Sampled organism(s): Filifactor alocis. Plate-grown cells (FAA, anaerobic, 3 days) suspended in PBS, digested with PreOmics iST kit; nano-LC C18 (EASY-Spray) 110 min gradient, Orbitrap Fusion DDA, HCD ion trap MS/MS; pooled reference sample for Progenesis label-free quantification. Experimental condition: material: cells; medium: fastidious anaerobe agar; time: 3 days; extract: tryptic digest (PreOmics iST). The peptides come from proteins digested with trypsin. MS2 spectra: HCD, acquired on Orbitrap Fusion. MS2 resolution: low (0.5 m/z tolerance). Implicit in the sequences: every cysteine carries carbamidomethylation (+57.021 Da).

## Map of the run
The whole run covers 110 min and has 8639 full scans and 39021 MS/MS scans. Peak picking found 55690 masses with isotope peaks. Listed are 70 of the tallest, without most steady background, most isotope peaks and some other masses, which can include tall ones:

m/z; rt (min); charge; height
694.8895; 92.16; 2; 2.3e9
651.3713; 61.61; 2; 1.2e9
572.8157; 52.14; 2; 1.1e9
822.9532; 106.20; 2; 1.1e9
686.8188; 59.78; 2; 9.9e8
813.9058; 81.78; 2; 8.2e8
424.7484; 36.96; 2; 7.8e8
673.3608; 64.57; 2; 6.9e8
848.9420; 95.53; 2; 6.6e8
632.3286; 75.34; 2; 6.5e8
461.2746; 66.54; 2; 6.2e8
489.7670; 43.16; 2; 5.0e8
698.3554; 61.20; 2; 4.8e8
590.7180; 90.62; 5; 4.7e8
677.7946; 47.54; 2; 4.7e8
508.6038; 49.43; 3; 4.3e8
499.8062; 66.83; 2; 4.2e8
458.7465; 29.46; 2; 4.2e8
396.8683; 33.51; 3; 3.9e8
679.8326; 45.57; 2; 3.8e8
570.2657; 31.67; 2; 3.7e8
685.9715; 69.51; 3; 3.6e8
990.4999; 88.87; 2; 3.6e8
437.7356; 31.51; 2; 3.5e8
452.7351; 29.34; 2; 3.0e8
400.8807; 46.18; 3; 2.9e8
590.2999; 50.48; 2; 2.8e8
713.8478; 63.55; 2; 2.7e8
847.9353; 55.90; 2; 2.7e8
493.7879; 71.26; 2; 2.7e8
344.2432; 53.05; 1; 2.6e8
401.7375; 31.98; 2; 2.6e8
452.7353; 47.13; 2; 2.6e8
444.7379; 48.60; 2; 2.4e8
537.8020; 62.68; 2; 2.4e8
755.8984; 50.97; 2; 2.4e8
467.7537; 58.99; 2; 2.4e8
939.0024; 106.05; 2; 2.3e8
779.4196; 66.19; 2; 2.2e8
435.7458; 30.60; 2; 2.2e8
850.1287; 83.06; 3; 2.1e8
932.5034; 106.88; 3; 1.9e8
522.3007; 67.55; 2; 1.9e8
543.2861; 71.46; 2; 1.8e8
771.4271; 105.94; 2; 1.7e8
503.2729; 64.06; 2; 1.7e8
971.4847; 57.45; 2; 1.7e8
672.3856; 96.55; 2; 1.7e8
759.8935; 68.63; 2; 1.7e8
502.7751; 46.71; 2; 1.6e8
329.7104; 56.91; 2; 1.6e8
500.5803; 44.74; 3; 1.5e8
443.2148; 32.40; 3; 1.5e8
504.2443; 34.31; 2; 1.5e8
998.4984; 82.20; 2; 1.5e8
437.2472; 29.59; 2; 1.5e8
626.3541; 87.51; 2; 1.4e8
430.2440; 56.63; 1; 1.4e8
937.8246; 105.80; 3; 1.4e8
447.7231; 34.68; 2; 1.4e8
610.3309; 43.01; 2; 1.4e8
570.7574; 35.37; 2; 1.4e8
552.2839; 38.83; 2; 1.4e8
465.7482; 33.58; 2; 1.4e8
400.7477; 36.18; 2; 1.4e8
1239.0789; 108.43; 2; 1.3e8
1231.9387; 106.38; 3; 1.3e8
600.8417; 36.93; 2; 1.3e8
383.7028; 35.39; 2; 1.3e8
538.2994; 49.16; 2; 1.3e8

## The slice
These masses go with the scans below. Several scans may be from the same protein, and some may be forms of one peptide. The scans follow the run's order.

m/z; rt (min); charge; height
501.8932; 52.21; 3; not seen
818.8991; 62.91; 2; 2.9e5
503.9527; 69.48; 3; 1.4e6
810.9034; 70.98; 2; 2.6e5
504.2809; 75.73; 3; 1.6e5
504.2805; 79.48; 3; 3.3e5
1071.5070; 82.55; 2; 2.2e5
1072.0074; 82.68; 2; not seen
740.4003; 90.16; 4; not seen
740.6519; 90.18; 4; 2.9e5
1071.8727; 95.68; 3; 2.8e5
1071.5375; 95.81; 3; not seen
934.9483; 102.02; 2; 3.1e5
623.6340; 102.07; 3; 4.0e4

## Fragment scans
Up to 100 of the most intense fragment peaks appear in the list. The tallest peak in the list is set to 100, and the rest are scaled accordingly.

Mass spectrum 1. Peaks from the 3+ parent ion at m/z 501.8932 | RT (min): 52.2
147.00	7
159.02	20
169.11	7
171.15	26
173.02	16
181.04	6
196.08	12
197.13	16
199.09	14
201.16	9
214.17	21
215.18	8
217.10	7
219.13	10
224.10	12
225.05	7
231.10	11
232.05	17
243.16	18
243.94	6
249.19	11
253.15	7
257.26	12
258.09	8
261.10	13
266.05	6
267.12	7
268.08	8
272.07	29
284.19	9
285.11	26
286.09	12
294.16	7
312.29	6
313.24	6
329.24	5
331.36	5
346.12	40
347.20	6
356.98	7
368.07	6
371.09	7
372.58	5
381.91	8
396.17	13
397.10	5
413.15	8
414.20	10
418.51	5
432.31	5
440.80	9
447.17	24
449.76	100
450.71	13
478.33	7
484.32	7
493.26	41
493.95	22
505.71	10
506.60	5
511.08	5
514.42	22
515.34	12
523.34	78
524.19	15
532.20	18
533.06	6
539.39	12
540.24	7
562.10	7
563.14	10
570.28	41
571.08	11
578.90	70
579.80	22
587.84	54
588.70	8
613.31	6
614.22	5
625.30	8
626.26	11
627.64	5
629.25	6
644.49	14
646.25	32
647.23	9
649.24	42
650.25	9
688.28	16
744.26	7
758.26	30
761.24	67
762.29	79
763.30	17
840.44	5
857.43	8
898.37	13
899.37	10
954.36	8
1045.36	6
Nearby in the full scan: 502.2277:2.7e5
Best match: ESLEFHDNWNGR 0.99
From: 5-methylthioadenosine/S-adenosylhomocysteine deaminase (mtaD, D6GSF6)
Assigned peaks: y2 +GR 232.05 | y3 +N 346.12 | y4 +W 532.20 | y5 +N 646.25 | y6 +D 761.24 | y7 +H 898.37 | y7++ 449.76 | y8 +F 1045.36 | y8++ 523.34 | y9++ +E 587.84 | y10++ +L 644.49 | y11++ +S 688.28 | b2 +ES 217.10 | y5-NH3 629.25 | y6-NH3 744.26 | b8-H2O 954.36 | immonium W 159.02 | y4 isotope 533.06 | y5 isotope 647.23

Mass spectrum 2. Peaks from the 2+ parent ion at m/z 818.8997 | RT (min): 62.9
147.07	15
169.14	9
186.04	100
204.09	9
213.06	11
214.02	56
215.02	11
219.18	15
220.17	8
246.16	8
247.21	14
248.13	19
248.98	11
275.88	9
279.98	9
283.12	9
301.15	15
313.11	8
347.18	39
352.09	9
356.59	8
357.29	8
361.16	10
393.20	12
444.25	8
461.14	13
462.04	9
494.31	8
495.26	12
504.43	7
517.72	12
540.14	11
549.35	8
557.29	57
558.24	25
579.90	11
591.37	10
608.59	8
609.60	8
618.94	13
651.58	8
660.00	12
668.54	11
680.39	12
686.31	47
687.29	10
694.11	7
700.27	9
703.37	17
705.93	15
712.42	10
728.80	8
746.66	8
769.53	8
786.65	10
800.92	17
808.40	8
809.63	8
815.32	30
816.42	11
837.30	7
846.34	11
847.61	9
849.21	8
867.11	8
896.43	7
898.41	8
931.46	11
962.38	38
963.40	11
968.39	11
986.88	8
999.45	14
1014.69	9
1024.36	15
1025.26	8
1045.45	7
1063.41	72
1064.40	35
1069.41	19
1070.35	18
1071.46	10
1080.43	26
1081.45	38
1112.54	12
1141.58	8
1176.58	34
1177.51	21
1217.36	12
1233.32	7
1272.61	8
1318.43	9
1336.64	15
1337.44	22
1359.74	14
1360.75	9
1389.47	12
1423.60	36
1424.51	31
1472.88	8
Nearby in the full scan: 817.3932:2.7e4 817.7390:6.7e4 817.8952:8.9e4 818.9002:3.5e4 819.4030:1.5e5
Best match: NVSCLTM(+15.99)EEPISIK 0.99
From: 5-methylthioadenosine/S-adenosylhomocysteine deaminase (mtaD, D6GSF6)
Assigned peaks: y1 +K 147.07 | y3 +SI 347.18 | y5 +PI 557.29 | y6 +E 686.31 | y7 +E 815.32 | y8 +M(+15.99) 962.38 | y9 +T 1063.41 | y10 +L 1176.58 | y11 +C 1336.64 | y12 +S 1423.60 | y12++ 712.42 | b2 +NV 214.02 | b3 +S 301.15 | b4 +C 461.14 | b9 1080.43 | y9-H2O 1045.45 | b3-H2O 283.12 | b11-H2O 1272.61 | a2 186.04 | y5 isotope 558.24 | y6 isotope 687.29 | y7 isotope 816.42 | y8 isotope 963.40 | y9 isotope 1064.40 | y12 isotope 1424.51

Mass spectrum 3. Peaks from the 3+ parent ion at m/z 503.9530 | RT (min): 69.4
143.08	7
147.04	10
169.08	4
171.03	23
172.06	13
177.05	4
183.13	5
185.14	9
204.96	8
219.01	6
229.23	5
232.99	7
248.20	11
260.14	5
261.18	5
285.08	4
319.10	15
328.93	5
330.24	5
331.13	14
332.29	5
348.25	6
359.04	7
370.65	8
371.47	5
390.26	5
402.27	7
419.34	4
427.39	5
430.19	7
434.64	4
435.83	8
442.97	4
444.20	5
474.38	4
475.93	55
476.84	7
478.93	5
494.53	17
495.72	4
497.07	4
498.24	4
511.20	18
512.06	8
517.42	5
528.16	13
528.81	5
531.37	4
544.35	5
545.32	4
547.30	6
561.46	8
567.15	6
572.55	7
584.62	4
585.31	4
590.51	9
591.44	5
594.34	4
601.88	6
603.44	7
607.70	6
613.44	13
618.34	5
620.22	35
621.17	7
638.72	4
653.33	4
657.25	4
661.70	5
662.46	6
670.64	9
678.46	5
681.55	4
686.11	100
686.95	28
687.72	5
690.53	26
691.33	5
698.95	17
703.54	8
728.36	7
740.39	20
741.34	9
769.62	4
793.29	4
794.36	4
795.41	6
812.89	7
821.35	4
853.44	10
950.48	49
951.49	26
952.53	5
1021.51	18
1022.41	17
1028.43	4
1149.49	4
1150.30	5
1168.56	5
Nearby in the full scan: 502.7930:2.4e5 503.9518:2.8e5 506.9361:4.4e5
Best match: LGNGFAPIHELLTK 0.99
From: 5-methylthioadenosine/S-adenosylhomocysteine deaminase (mtaD, D6GSF6)
Assigned peaks: y1 +K 147.04 | y2 +T 248.20 | y6 740.39 | y7 +I 853.44 | y7++ 427.39 | y8 +P 950.48 | y8++ 475.93 | y9 +A 1021.51 | y9++ 511.20 | y10 +F 1168.56 | y11++ +G 613.44 | y12++ +N 670.64 | y13++ +G 698.95 | b2 +LG 171.03 | b3 +N 285.08 | b7 657.25 | b11 1149.49 | y6 isotope 741.34 | y8 isotope 951.49

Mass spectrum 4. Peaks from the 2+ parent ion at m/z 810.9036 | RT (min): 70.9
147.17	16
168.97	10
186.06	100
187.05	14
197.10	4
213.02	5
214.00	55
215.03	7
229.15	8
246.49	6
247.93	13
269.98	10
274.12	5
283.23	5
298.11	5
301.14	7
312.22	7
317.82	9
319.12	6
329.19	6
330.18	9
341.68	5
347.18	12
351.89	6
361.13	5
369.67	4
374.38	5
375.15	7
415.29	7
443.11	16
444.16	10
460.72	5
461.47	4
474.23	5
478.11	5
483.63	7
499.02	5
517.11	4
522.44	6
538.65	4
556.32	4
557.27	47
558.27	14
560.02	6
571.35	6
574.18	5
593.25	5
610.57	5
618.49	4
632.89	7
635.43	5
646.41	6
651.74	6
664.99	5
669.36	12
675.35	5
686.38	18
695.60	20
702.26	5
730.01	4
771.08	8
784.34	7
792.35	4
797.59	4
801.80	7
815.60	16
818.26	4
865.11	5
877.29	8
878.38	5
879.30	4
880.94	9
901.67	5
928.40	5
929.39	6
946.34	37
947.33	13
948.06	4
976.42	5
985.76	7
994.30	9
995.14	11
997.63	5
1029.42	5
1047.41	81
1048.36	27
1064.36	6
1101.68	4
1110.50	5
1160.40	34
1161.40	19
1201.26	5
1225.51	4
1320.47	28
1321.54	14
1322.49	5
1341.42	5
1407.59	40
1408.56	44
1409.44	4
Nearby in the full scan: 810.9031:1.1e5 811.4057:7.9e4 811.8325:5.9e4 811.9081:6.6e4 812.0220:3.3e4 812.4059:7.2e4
Against scan 2, this peptide measures about 15.99 Da lighter. Shared peaks include scan 2's b2, b3, y1, y3, y5, y6 and y7. Moved by the same mass: scan 2's b9 to 1064.36, y8 to 946.34, y9 to 1047.41, y10 to 1160.40, y11 to 1320.47.
Best match: NVSCLTMEEPISIK 0.99
From: 5-methylthioadenosine/S-adenosylhomocysteine deaminase (mtaD, D6GSF6)
Assigned peaks: y1 +K 147.17 | y3 +SI 347.18 | y5 +PI 557.27 | y6 +E 686.38 | y7 +E 815.60 | y8 +M 946.34 | y9 +T 1047.41 | y10 +L 1160.40 | y11 +C 1320.47 | y12 +S 1407.59 | b2 +NV 214.00 | b3 +S 301.14 | b5 +CL 574.18 | b6 +T 675.35 | b9 +MEE 1064.36 | y3-H2O 329.19 | y3-NH3 330.18 | y6-NH3 669.36 | y8-H2O 928.40 | y8-NH3 929.39 | y9-H2O 1029.42 | b2-NH3 197.10 | b4-H2O 443.11 | a2 186.06 | y5 isotope 558.27 | y8 isotope 947.33 | y9 isotope 1048.36 | y11 isotope 1321.54 | y12 isotope 1408.56

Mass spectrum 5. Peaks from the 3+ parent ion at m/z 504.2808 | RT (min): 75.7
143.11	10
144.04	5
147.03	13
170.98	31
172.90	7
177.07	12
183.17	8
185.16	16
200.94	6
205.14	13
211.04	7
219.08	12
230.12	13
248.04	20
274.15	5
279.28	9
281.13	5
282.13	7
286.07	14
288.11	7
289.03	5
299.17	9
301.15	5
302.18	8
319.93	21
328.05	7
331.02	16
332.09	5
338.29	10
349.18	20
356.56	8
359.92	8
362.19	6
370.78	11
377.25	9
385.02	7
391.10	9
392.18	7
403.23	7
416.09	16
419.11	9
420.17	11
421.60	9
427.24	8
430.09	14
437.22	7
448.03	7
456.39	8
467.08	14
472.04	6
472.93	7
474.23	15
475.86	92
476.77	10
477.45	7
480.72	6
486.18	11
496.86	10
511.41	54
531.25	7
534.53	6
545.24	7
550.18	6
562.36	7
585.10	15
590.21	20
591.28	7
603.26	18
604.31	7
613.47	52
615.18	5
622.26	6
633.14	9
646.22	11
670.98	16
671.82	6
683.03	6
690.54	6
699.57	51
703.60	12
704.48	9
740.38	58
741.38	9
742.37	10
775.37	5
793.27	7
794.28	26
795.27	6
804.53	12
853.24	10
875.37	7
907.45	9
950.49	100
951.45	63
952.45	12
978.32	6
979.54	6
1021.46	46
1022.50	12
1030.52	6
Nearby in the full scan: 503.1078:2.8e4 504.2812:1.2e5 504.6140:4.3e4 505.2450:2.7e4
Relative to scan 3, the neutral mass is about 0.98 Da heavier. The peaks in common include that scan's y6, y7++, y8, y8++, y9, y9++, y11++ and y12++.
Best match: LGN(+0.98)GFAPIHELLTK 0.99
From: 5-methylthioadenosine/S-adenosylhomocysteine deaminase (mtaD, D6GSF6)
Assigned peaks: y1 +K 147.03 | y2 +T 248.04 | y4 +LL 474.23 | y5 +E 603.26 | y6 +H 740.38 | y6++ 370.78 | y7++ +I 427.24 | y8 +P 950.49 | y8++ 475.86 | y9 +A 1021.46 | y9++ 511.41 | y11++ +GF 613.47 | y12++ +N(+0.98) 670.98 | y13++ +G 699.57 | b2 +LG 170.98 | b3 +N(+0.98) 286.07 | b8-H2O++ 377.25 | a2 143.11 | y5 isotope 604.31 | y6 isotope 741.38 | y8 isotope 951.45 | y9 isotope 1022.50

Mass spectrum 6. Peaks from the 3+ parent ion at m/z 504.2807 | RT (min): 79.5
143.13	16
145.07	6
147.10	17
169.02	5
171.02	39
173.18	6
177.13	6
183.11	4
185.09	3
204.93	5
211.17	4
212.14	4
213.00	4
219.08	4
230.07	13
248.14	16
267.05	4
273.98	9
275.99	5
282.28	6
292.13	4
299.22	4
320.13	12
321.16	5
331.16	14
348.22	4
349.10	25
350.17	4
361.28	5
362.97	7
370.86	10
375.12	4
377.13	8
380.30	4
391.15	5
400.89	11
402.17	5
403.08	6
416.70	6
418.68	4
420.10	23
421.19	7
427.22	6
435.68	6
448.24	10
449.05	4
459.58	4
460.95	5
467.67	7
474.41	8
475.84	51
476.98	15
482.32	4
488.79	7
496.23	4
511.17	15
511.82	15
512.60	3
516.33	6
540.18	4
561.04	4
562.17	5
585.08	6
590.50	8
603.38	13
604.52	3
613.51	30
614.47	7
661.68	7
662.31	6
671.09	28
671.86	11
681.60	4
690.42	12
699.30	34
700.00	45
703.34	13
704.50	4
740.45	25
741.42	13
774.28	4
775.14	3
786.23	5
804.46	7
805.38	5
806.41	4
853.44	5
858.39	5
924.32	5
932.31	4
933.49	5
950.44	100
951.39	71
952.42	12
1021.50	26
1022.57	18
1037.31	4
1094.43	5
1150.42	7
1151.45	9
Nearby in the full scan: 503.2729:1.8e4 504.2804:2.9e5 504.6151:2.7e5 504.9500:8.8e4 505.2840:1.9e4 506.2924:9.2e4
The same precursor as scan 5, but 4 min later. Recurring here: that scan's y7++, y8, y8++, y9, y9++, y11++, y12++ and y13++.
Best match: LGN(+0.98)GFAPIHELLTK 0.90
From: 5-methylthioadenosine/S-adenosylhomocysteine deaminase (mtaD, D6GSF6)
Assigned peaks: y1 +K 147.10 | y2 +T 248.14 | y3 +L 361.28 | y4 +L 474.41 | y5 +E 603.38 | y6 +H 740.45 | y6++ 370.86 | y7 +I 853.44 | y7++ 427.22 | y8 +P 950.44 | y8++ 475.84 | y9 +A 1021.50 | y9++ 511.17 | y11++ +GF 613.51 | y12++ +N(+0.98) 671.09 | y13++ +G 699.30 | b2 +LG 171.02 | y2-H2O 230.07 | y13-H2O++ 690.42 | a2 143.13 | y5 isotope 604.52 | y6 isotope 741.42 | y8 isotope 951.39 | y9 isotope 1022.57

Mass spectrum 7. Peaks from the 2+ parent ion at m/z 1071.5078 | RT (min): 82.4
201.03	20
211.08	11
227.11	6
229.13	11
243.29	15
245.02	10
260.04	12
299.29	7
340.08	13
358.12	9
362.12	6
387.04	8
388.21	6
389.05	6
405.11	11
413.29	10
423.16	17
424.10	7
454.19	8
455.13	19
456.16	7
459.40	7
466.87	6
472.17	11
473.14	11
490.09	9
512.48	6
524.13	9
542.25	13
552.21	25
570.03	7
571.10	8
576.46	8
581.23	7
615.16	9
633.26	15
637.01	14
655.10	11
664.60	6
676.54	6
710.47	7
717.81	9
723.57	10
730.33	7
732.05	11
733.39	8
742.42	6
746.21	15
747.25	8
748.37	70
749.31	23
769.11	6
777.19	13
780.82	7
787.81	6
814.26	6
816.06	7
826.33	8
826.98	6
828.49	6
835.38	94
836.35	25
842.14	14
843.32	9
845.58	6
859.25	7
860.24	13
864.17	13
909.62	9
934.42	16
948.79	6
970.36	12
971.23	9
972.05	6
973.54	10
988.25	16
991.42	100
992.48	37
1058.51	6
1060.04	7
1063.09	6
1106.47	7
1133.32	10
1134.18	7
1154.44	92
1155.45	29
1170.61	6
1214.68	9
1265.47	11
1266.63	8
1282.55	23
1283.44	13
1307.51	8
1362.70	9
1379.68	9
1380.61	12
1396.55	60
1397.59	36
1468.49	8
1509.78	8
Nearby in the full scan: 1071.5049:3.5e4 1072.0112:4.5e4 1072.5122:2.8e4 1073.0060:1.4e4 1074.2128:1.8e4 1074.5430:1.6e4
Best match: EVEDCINQYGVSPVEYLK 0.99
From: 5-methylthioadenosine/S-adenosylhomocysteine deaminase (mtaD, D6GSF6)
Assigned peaks: y2 +LK 260.04 | y3 +Y 423.16 | y4 +E 552.21 | y6 +PV 748.37 | y7 +S 835.38 | y8 +V 934.42 | y9 +G 991.42 | y10 +Y 1154.44 | y11 +Q 1282.55 | y12 +N 1396.55 | y13 +I 1509.78 | b2 +EV 229.13 | b3 +E 358.12 | b4 +D 473.14 | b6 +CI 746.21 | b7 +N 860.24 | b8 +Q 988.25 | b11 +YGV 1307.51 | y3-H2O 405.11 | y6-H2O 730.33 | y14-H2O++ 826.33 | b2-H2O 211.08 | b3-H2O 340.08 | b4-H2O 455.13 | b5-H2O 615.16 | b7-H2O 842.14 | b8-H2O 970.36 | b9-H2O 1133.32 | a2 201.03 | y5-H2O or b5 633.26 | y3 isotope 424.10 | b4-H2O isotope 456.16 | b6 isotope 747.25 | y6 isotope 749.31 | y7 isotope 836.35 | y9 isotope 992.48 | b9-H2O isotope 1134.18 | y10 isotope 1155.45 | y11 isotope 1283.44 | y12 isotope 1397.59

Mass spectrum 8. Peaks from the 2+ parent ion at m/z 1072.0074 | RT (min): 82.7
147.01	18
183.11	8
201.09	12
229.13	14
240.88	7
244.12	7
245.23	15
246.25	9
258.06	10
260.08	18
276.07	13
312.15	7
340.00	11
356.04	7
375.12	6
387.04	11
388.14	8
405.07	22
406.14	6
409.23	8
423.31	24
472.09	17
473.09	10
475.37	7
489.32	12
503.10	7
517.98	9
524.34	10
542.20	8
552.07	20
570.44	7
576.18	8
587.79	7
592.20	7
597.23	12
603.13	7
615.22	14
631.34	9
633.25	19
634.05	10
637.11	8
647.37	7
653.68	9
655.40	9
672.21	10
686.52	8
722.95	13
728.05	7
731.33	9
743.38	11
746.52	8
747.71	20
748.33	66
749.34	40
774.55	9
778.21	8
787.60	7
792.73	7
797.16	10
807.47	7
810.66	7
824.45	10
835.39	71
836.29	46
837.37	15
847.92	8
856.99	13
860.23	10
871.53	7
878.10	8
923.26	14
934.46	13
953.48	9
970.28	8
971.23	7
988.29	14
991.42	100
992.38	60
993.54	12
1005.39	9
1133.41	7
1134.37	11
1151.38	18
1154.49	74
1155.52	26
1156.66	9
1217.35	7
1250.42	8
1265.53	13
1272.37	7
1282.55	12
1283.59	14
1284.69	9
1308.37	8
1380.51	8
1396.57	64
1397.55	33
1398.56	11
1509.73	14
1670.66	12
Best match: EVEDCINQYGVSPVEYLK with an M+1 precursor 0.99
From: 5-methylthioadenosine/S-adenosylhomocysteine deaminase (mtaD, D6GSF6)
Assigned peaks: y1 +K 147.01 | y2 +L 260.08 | y3 +Y 423.31 | y4 +E 552.07 | y6 +PV 748.33 | y7 +S 835.39 | y8 +V 934.46 | y9 +G 991.42 | y10 +Y 1154.49 | y11 +Q 1282.55 | y12 +N 1396.57 | y13 +I 1509.73 | b2 +EV 229.13 | b4 +ED 473.09 | b7 +CIN 860.23 | b8 +Q 988.29 | b9 +Y 1151.38 | y3-H2O 405.07 | y6-NH3 731.33 | y11-NH3 1265.53 | b3-H2O 340.00 | b5-H2O 615.22 | b6-H2O 728.05 | b8-H2O 970.28 | b9-H2O 1133.41 | b9-NH3 1134.37 | a2 201.09 | y5-H2O or b5 633.25 | y6 isotope 749.34 | y7 isotope 836.29 | y9 isotope 992.38 | y10 isotope 1155.52 | y12 isotope 1397.55

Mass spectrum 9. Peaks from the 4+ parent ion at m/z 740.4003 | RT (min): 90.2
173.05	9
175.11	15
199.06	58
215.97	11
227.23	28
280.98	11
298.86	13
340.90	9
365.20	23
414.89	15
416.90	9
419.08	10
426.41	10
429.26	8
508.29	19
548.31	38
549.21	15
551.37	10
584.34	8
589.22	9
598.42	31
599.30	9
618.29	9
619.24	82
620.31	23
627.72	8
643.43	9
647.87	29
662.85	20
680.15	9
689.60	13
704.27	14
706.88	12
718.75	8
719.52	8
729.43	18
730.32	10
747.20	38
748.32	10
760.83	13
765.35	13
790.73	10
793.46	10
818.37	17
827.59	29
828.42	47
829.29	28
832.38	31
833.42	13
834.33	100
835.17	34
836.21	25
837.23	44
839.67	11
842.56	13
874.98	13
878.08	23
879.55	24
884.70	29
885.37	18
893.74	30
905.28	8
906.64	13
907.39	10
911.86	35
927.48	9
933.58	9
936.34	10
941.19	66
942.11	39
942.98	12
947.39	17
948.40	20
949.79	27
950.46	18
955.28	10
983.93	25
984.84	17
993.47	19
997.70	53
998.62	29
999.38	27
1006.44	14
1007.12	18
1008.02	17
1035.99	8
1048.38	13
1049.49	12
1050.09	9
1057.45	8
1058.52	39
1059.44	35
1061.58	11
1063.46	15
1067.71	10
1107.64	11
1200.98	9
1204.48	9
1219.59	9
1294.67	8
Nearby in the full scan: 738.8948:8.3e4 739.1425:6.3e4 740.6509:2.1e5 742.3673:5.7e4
Best match: ILPLEEHLIPEHVYAGSLLSQAEMIR 0.99
From: 5-methylthioadenosine/S-adenosylhomocysteine deaminase (mtaD, D6GSF6)
Assigned peaks: y1 +R 175.11 | y3 +MI 419.08 | y4 +E 548.31 | y5 +A 619.24 | y6 +Q 747.20 | y7 +S 834.33 | y8 +L 947.39 | y11 +GSL 1204.48 | b7 832.38 | b7++ 416.90 | b9 +LI 1058.52 | b14++ 842.56 | b15++ +A 878.08 | b16++ +G 906.64 | b18++ +SL 1006.44 | b8-H2O 927.48 | b18-H2O++ 997.70 | a2 199.06 | y4 isotope 549.21 | y5 isotope 620.31 | y6 isotope 748.32 | b7 isotope 833.42 | y7 isotope 835.17

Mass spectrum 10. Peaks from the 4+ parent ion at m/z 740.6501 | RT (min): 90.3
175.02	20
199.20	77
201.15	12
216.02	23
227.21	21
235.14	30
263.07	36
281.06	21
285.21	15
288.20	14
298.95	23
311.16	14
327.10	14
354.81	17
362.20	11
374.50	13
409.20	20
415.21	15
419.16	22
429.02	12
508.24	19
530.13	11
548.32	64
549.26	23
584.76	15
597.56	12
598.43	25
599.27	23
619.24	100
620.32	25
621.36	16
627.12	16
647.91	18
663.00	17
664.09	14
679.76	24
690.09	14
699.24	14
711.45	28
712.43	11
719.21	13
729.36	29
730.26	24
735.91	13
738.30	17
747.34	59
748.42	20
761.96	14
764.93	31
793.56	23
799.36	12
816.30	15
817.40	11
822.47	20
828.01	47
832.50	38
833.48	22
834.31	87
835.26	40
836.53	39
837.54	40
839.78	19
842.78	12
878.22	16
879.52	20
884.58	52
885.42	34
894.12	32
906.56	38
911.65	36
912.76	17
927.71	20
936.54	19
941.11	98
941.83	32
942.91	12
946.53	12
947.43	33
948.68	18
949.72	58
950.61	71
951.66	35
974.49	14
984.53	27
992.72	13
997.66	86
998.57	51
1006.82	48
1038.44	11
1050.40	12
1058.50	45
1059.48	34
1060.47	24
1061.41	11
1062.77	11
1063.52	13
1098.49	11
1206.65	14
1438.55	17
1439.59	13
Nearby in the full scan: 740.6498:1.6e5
Best match: ILPLEEHLIPEHVYAGSLLSQAEMIR with an M+1 precursor 0.99
From: 5-methylthioadenosine/S-adenosylhomocysteine deaminase (mtaD, D6GSF6)
Assigned peaks: y1 +R 175.02 | y2 +I 288.20 | y3 +M 419.16 | y4 +E 548.32 | y5 +A 619.24 | y6 +Q 747.34 | y7 +S 834.31 | y8 +L 947.43 | y24+++ 911.65 | b2 +IL 227.21 | b7 832.50 | b9 +LI 1058.50 | b15++ 878.22 | b16++ +G 906.56 | b18++ +SL 1006.82 | y7-H2O 816.30 | b17-H2O++ 941.11 | b18-H2O++ 997.66 | a2 199.20 | b12++ or y13-NH3++ 711.45 | prec-H2O++++ 735.91 | y4 isotope 549.26 | y5 isotope 620.32 | y6 isotope 748.42 | b7 isotope 833.48 | y7 isotope 835.26 | b9 isotope 1059.48

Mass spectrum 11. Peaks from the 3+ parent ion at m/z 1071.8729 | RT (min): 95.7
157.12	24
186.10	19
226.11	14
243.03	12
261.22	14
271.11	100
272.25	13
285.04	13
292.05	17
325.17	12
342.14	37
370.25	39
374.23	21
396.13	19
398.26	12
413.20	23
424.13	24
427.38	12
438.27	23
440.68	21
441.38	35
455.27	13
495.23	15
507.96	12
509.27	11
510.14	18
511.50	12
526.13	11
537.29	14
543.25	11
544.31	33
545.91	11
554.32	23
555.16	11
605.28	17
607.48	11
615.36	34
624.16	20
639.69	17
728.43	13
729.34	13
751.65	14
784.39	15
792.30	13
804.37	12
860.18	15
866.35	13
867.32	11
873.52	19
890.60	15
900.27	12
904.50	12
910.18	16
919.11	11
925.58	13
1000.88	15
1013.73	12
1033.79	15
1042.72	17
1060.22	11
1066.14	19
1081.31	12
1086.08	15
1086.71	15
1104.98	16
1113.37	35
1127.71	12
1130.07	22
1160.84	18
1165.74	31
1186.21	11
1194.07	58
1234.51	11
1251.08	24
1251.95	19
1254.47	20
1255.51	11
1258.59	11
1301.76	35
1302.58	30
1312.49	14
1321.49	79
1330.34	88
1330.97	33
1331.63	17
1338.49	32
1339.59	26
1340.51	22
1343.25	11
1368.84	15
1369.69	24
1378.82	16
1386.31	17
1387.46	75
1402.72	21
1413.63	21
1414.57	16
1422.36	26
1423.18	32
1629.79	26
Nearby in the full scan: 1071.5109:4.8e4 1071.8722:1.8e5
Best match: GVNVALGTDGSASNNNLNLFEEMHLAGILNK with an M+1 precursor 0.85 / GVNVALGTDGSASNNNLN(+0.98)LFEEMHLAGILNK 0.10
Deamidation and a 13C precursor both add about 1 Da.
From: 5-methylthioadenosine/S-adenosylhomocysteine deaminase (mtaD, D6GSF6)
Assigned peaks for the leading candidate: y2 +NK 261.22 | y3 +L 374.23 | y5 +GI 544.31 | y6 +A 615.36 | y7 +L 728.43 | y18++ 1042.72 | y19++ +S 1086.08 | y22++ +GSA 1194.07 | y23++ +D 1251.08 | y24++ +T 1301.76 | y25++ +G 1330.34 | y27++ +AL 1422.36 | b2 +GV 157.12 | b3 +N 271.11 | b4 +V 370.25 | b5 +A 441.38 | b6 +L 554.32 | b6-NH3 537.29 | b6 isotope 555.16

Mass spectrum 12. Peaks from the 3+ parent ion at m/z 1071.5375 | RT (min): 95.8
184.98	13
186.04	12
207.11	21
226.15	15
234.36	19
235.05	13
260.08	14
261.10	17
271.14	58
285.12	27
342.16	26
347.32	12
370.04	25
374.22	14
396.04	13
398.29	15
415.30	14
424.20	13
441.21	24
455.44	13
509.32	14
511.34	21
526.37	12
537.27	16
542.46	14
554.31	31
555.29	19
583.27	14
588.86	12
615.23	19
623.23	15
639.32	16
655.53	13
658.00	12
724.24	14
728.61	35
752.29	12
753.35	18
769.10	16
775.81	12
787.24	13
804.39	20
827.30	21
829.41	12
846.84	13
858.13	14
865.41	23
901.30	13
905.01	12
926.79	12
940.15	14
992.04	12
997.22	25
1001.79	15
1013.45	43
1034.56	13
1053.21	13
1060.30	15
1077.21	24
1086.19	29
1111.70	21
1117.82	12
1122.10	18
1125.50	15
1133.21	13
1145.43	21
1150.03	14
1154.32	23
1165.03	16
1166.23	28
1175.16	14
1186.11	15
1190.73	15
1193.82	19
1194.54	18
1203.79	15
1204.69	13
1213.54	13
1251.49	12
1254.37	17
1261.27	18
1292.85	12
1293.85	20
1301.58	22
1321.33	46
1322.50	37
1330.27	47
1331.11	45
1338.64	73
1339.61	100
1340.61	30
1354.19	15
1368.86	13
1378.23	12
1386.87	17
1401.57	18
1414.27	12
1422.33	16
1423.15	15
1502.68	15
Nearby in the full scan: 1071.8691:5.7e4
Best match: GVNVALGTDGSASNNNLNLFEEMHLAGILNK 0.99
From: 5-methylthioadenosine/S-adenosylhomocysteine deaminase (mtaD, D6GSF6)
Assigned peaks: y2 +NK 261.10 | y3 +L 374.22 | y6 +AGI 615.23 | y7 +L 728.61 | y8 +H 865.41 | y10 +EM 1125.50 | y12 +FE 1401.57 | y19++ 1086.19 | y21++ +SA 1165.03 | y22++ +G 1193.82 | y24++ +TD 1301.58 | y25++ +G 1330.27 | y26++ +L 1386.87 | y27++ +A 1422.33 | b3 +GVN 271.14 | b4 +V 370.04 | b5 +A 441.21 | b6 +L 554.31 | b9 +GTD 827.30 | y25-H2O++ 1321.33 | b6-NH3 537.27 | b15-H2O 1339.61 | y5-H2O or a6 526.37 | b15-H2O isotope 1340.61

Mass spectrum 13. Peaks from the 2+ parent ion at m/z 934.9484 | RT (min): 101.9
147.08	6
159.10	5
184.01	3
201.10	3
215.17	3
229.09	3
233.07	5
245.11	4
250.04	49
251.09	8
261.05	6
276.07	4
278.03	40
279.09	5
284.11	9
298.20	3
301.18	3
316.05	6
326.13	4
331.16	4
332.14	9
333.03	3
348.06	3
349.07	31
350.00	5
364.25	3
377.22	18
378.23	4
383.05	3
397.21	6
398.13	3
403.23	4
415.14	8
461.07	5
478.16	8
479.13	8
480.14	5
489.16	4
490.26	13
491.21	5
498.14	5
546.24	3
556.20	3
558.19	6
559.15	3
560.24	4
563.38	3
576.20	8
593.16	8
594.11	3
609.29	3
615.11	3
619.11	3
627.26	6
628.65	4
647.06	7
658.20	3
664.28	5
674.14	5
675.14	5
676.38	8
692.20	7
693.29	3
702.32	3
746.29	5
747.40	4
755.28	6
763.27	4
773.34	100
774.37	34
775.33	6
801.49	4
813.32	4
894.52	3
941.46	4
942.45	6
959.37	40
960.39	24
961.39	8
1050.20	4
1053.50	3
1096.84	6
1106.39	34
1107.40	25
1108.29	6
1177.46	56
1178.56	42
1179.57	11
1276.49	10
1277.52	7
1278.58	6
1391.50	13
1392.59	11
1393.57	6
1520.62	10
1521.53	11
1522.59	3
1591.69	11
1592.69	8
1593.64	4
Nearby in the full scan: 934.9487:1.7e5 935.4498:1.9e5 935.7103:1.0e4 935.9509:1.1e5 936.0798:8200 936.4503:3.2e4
Best match: NYAEDVAFWPWLTEK 0.99
From: 5-methylthioadenosine/S-adenosylhomocysteine deaminase (mtaD, D6GSF6)
Assigned peaks: y1 +K 147.08 | y2 +E 276.07 | y3 +T 377.22 | y4 +L 490.26 | y5 +W 676.38 | y6 +P 773.34 | y7 +W 959.37 | y8 +F 1106.39 | y9 +A 1177.46 | y10 +V 1276.49 | y11 +D 1391.50 | y12 +E 1520.62 | y13 +A 1591.69 | b2 +NY 278.03 | b3 +A 349.07 | b4 +E 478.16 | b5 +D 593.16 | b6 +V 692.20 | b7 +A 763.27 | b13 1593.64 | y5-H2O 658.20 | y6-H2O 755.28 | y7-H2O 941.46 | y7-NH3 942.45 | b2-NH3 261.05 | b3-H2O 331.16 | b3-NH3 332.14 | b4-NH3 461.07 | b5-NH3 576.20 | b6-H2O 674.14 | b7-NH3 746.29 | a2 250.04 | a6 664.28 | immonium W 159.10 | y3 isotope 378.23 | y4 isotope 491.21 | b5 isotope 594.11 | b6 isotope 693.29 | y6 isotope 774.37 | y7 isotope 960.39 | y8 isotope 1107.40 | y9 isotope 1178.56 | y10 isotope 1277.52 | y11 isotope 1392.59 | y12 isotope 1521.53 | y13 isotope 1592.69

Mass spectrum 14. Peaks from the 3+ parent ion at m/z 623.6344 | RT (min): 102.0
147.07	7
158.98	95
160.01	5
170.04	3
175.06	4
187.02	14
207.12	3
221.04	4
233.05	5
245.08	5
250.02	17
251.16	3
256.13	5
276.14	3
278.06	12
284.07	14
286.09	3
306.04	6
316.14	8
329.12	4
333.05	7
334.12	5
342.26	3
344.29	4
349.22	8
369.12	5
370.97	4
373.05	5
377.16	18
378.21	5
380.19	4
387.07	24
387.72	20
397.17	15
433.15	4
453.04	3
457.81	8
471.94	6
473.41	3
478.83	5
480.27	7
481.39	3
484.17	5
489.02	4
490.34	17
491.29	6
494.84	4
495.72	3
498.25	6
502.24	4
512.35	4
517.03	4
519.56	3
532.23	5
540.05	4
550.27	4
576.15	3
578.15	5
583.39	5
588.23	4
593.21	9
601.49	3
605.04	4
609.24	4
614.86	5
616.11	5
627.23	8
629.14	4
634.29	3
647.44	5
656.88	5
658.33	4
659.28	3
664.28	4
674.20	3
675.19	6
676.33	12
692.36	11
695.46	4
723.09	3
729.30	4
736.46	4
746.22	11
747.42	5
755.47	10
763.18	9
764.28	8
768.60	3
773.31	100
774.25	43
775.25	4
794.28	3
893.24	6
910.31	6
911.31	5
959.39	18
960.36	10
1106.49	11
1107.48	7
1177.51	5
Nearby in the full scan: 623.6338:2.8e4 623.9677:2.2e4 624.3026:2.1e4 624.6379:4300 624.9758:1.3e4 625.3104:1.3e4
The same neutral mass as scan 13, at another charge and at about the same time. Shared peaks include that scan's y2, y3, y4, y5, y6, y7, y8 and y9.
Best match: NYAEDVAFWPWLTEK 0.99
From: 5-methylthioadenosine/S-adenosylhomocysteine deaminase (mtaD, D6GSF6)
Assigned peaks: y1 +K 147.07 | y2 +E 276.14 | y3 +T 377.16 | y4 +L 490.34 | y5 +W 676.33 | y6 +P 773.31 | y6++ 387.07 | y7 +W 959.39 | y8 +F 1106.49 | y9 +A 1177.51 | b2 +NY 278.06 | b3 +A 349.22 | b5 +ED 593.21 | b6 +V 692.36 | b7 +A 763.18 | b8 +F 910.31 | y6-H2O 755.47 | a2 250.02 | immonium W 158.98 | y3 isotope 378.21 | y4 isotope 491.29 | y6 isotope 774.25 | y7 isotope 960.36 | y8 isotope 1107.48

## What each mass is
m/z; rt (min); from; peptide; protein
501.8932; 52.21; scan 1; ESLEFHDNWNGR; mtaD
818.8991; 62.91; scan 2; NVSCLTM(+15.99)EEPISIK; mtaD
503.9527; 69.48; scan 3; LGNGFAPIHELLTK; mtaD
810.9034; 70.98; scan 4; NVSCLTMEEPISIK; mtaD
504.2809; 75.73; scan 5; LGN(+0.98)GFAPIHELLTK; mtaD
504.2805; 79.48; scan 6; LGN(+0.98)GFAPIHELLTK; mtaD
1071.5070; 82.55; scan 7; EVEDCINQYGVSPVEYLK; mtaD
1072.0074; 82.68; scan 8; EVEDCINQYGVSPVEYLK with an M+1 precursor; mtaD
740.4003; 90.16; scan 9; ILPLEEHLIPEHVYAGSLLSQAEMIR; mtaD
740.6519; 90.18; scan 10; ILPLEEHLIPEHVYAGSLLSQAEMIR with an M+1 precursor; mtaD
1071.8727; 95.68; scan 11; GVNVALGTDGSASNNNLNLFEEMHLAGILNK with an M+1 precursor; mtaD
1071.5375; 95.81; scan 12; GVNVALGTDGSASNNNLNLFEEMHLAGILNK; mtaD
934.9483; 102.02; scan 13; NYAEDVAFWPWLTEK; mtaD
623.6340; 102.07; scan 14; NYAEDVAFWPWLTEK; mtaD

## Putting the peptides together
- Scans 1, 2, 3, 4, 5, 6, 7, 8, 9, 10, 11, 12, 13 and 14: 7 peptides of 5-methylthioadenosine/S-adenosylhomocysteine deaminase (mtaD, D6GSF6). These scans cover residues 7-20, 73-113, 158-169, 215-232 and 274-318 of its 428 residues.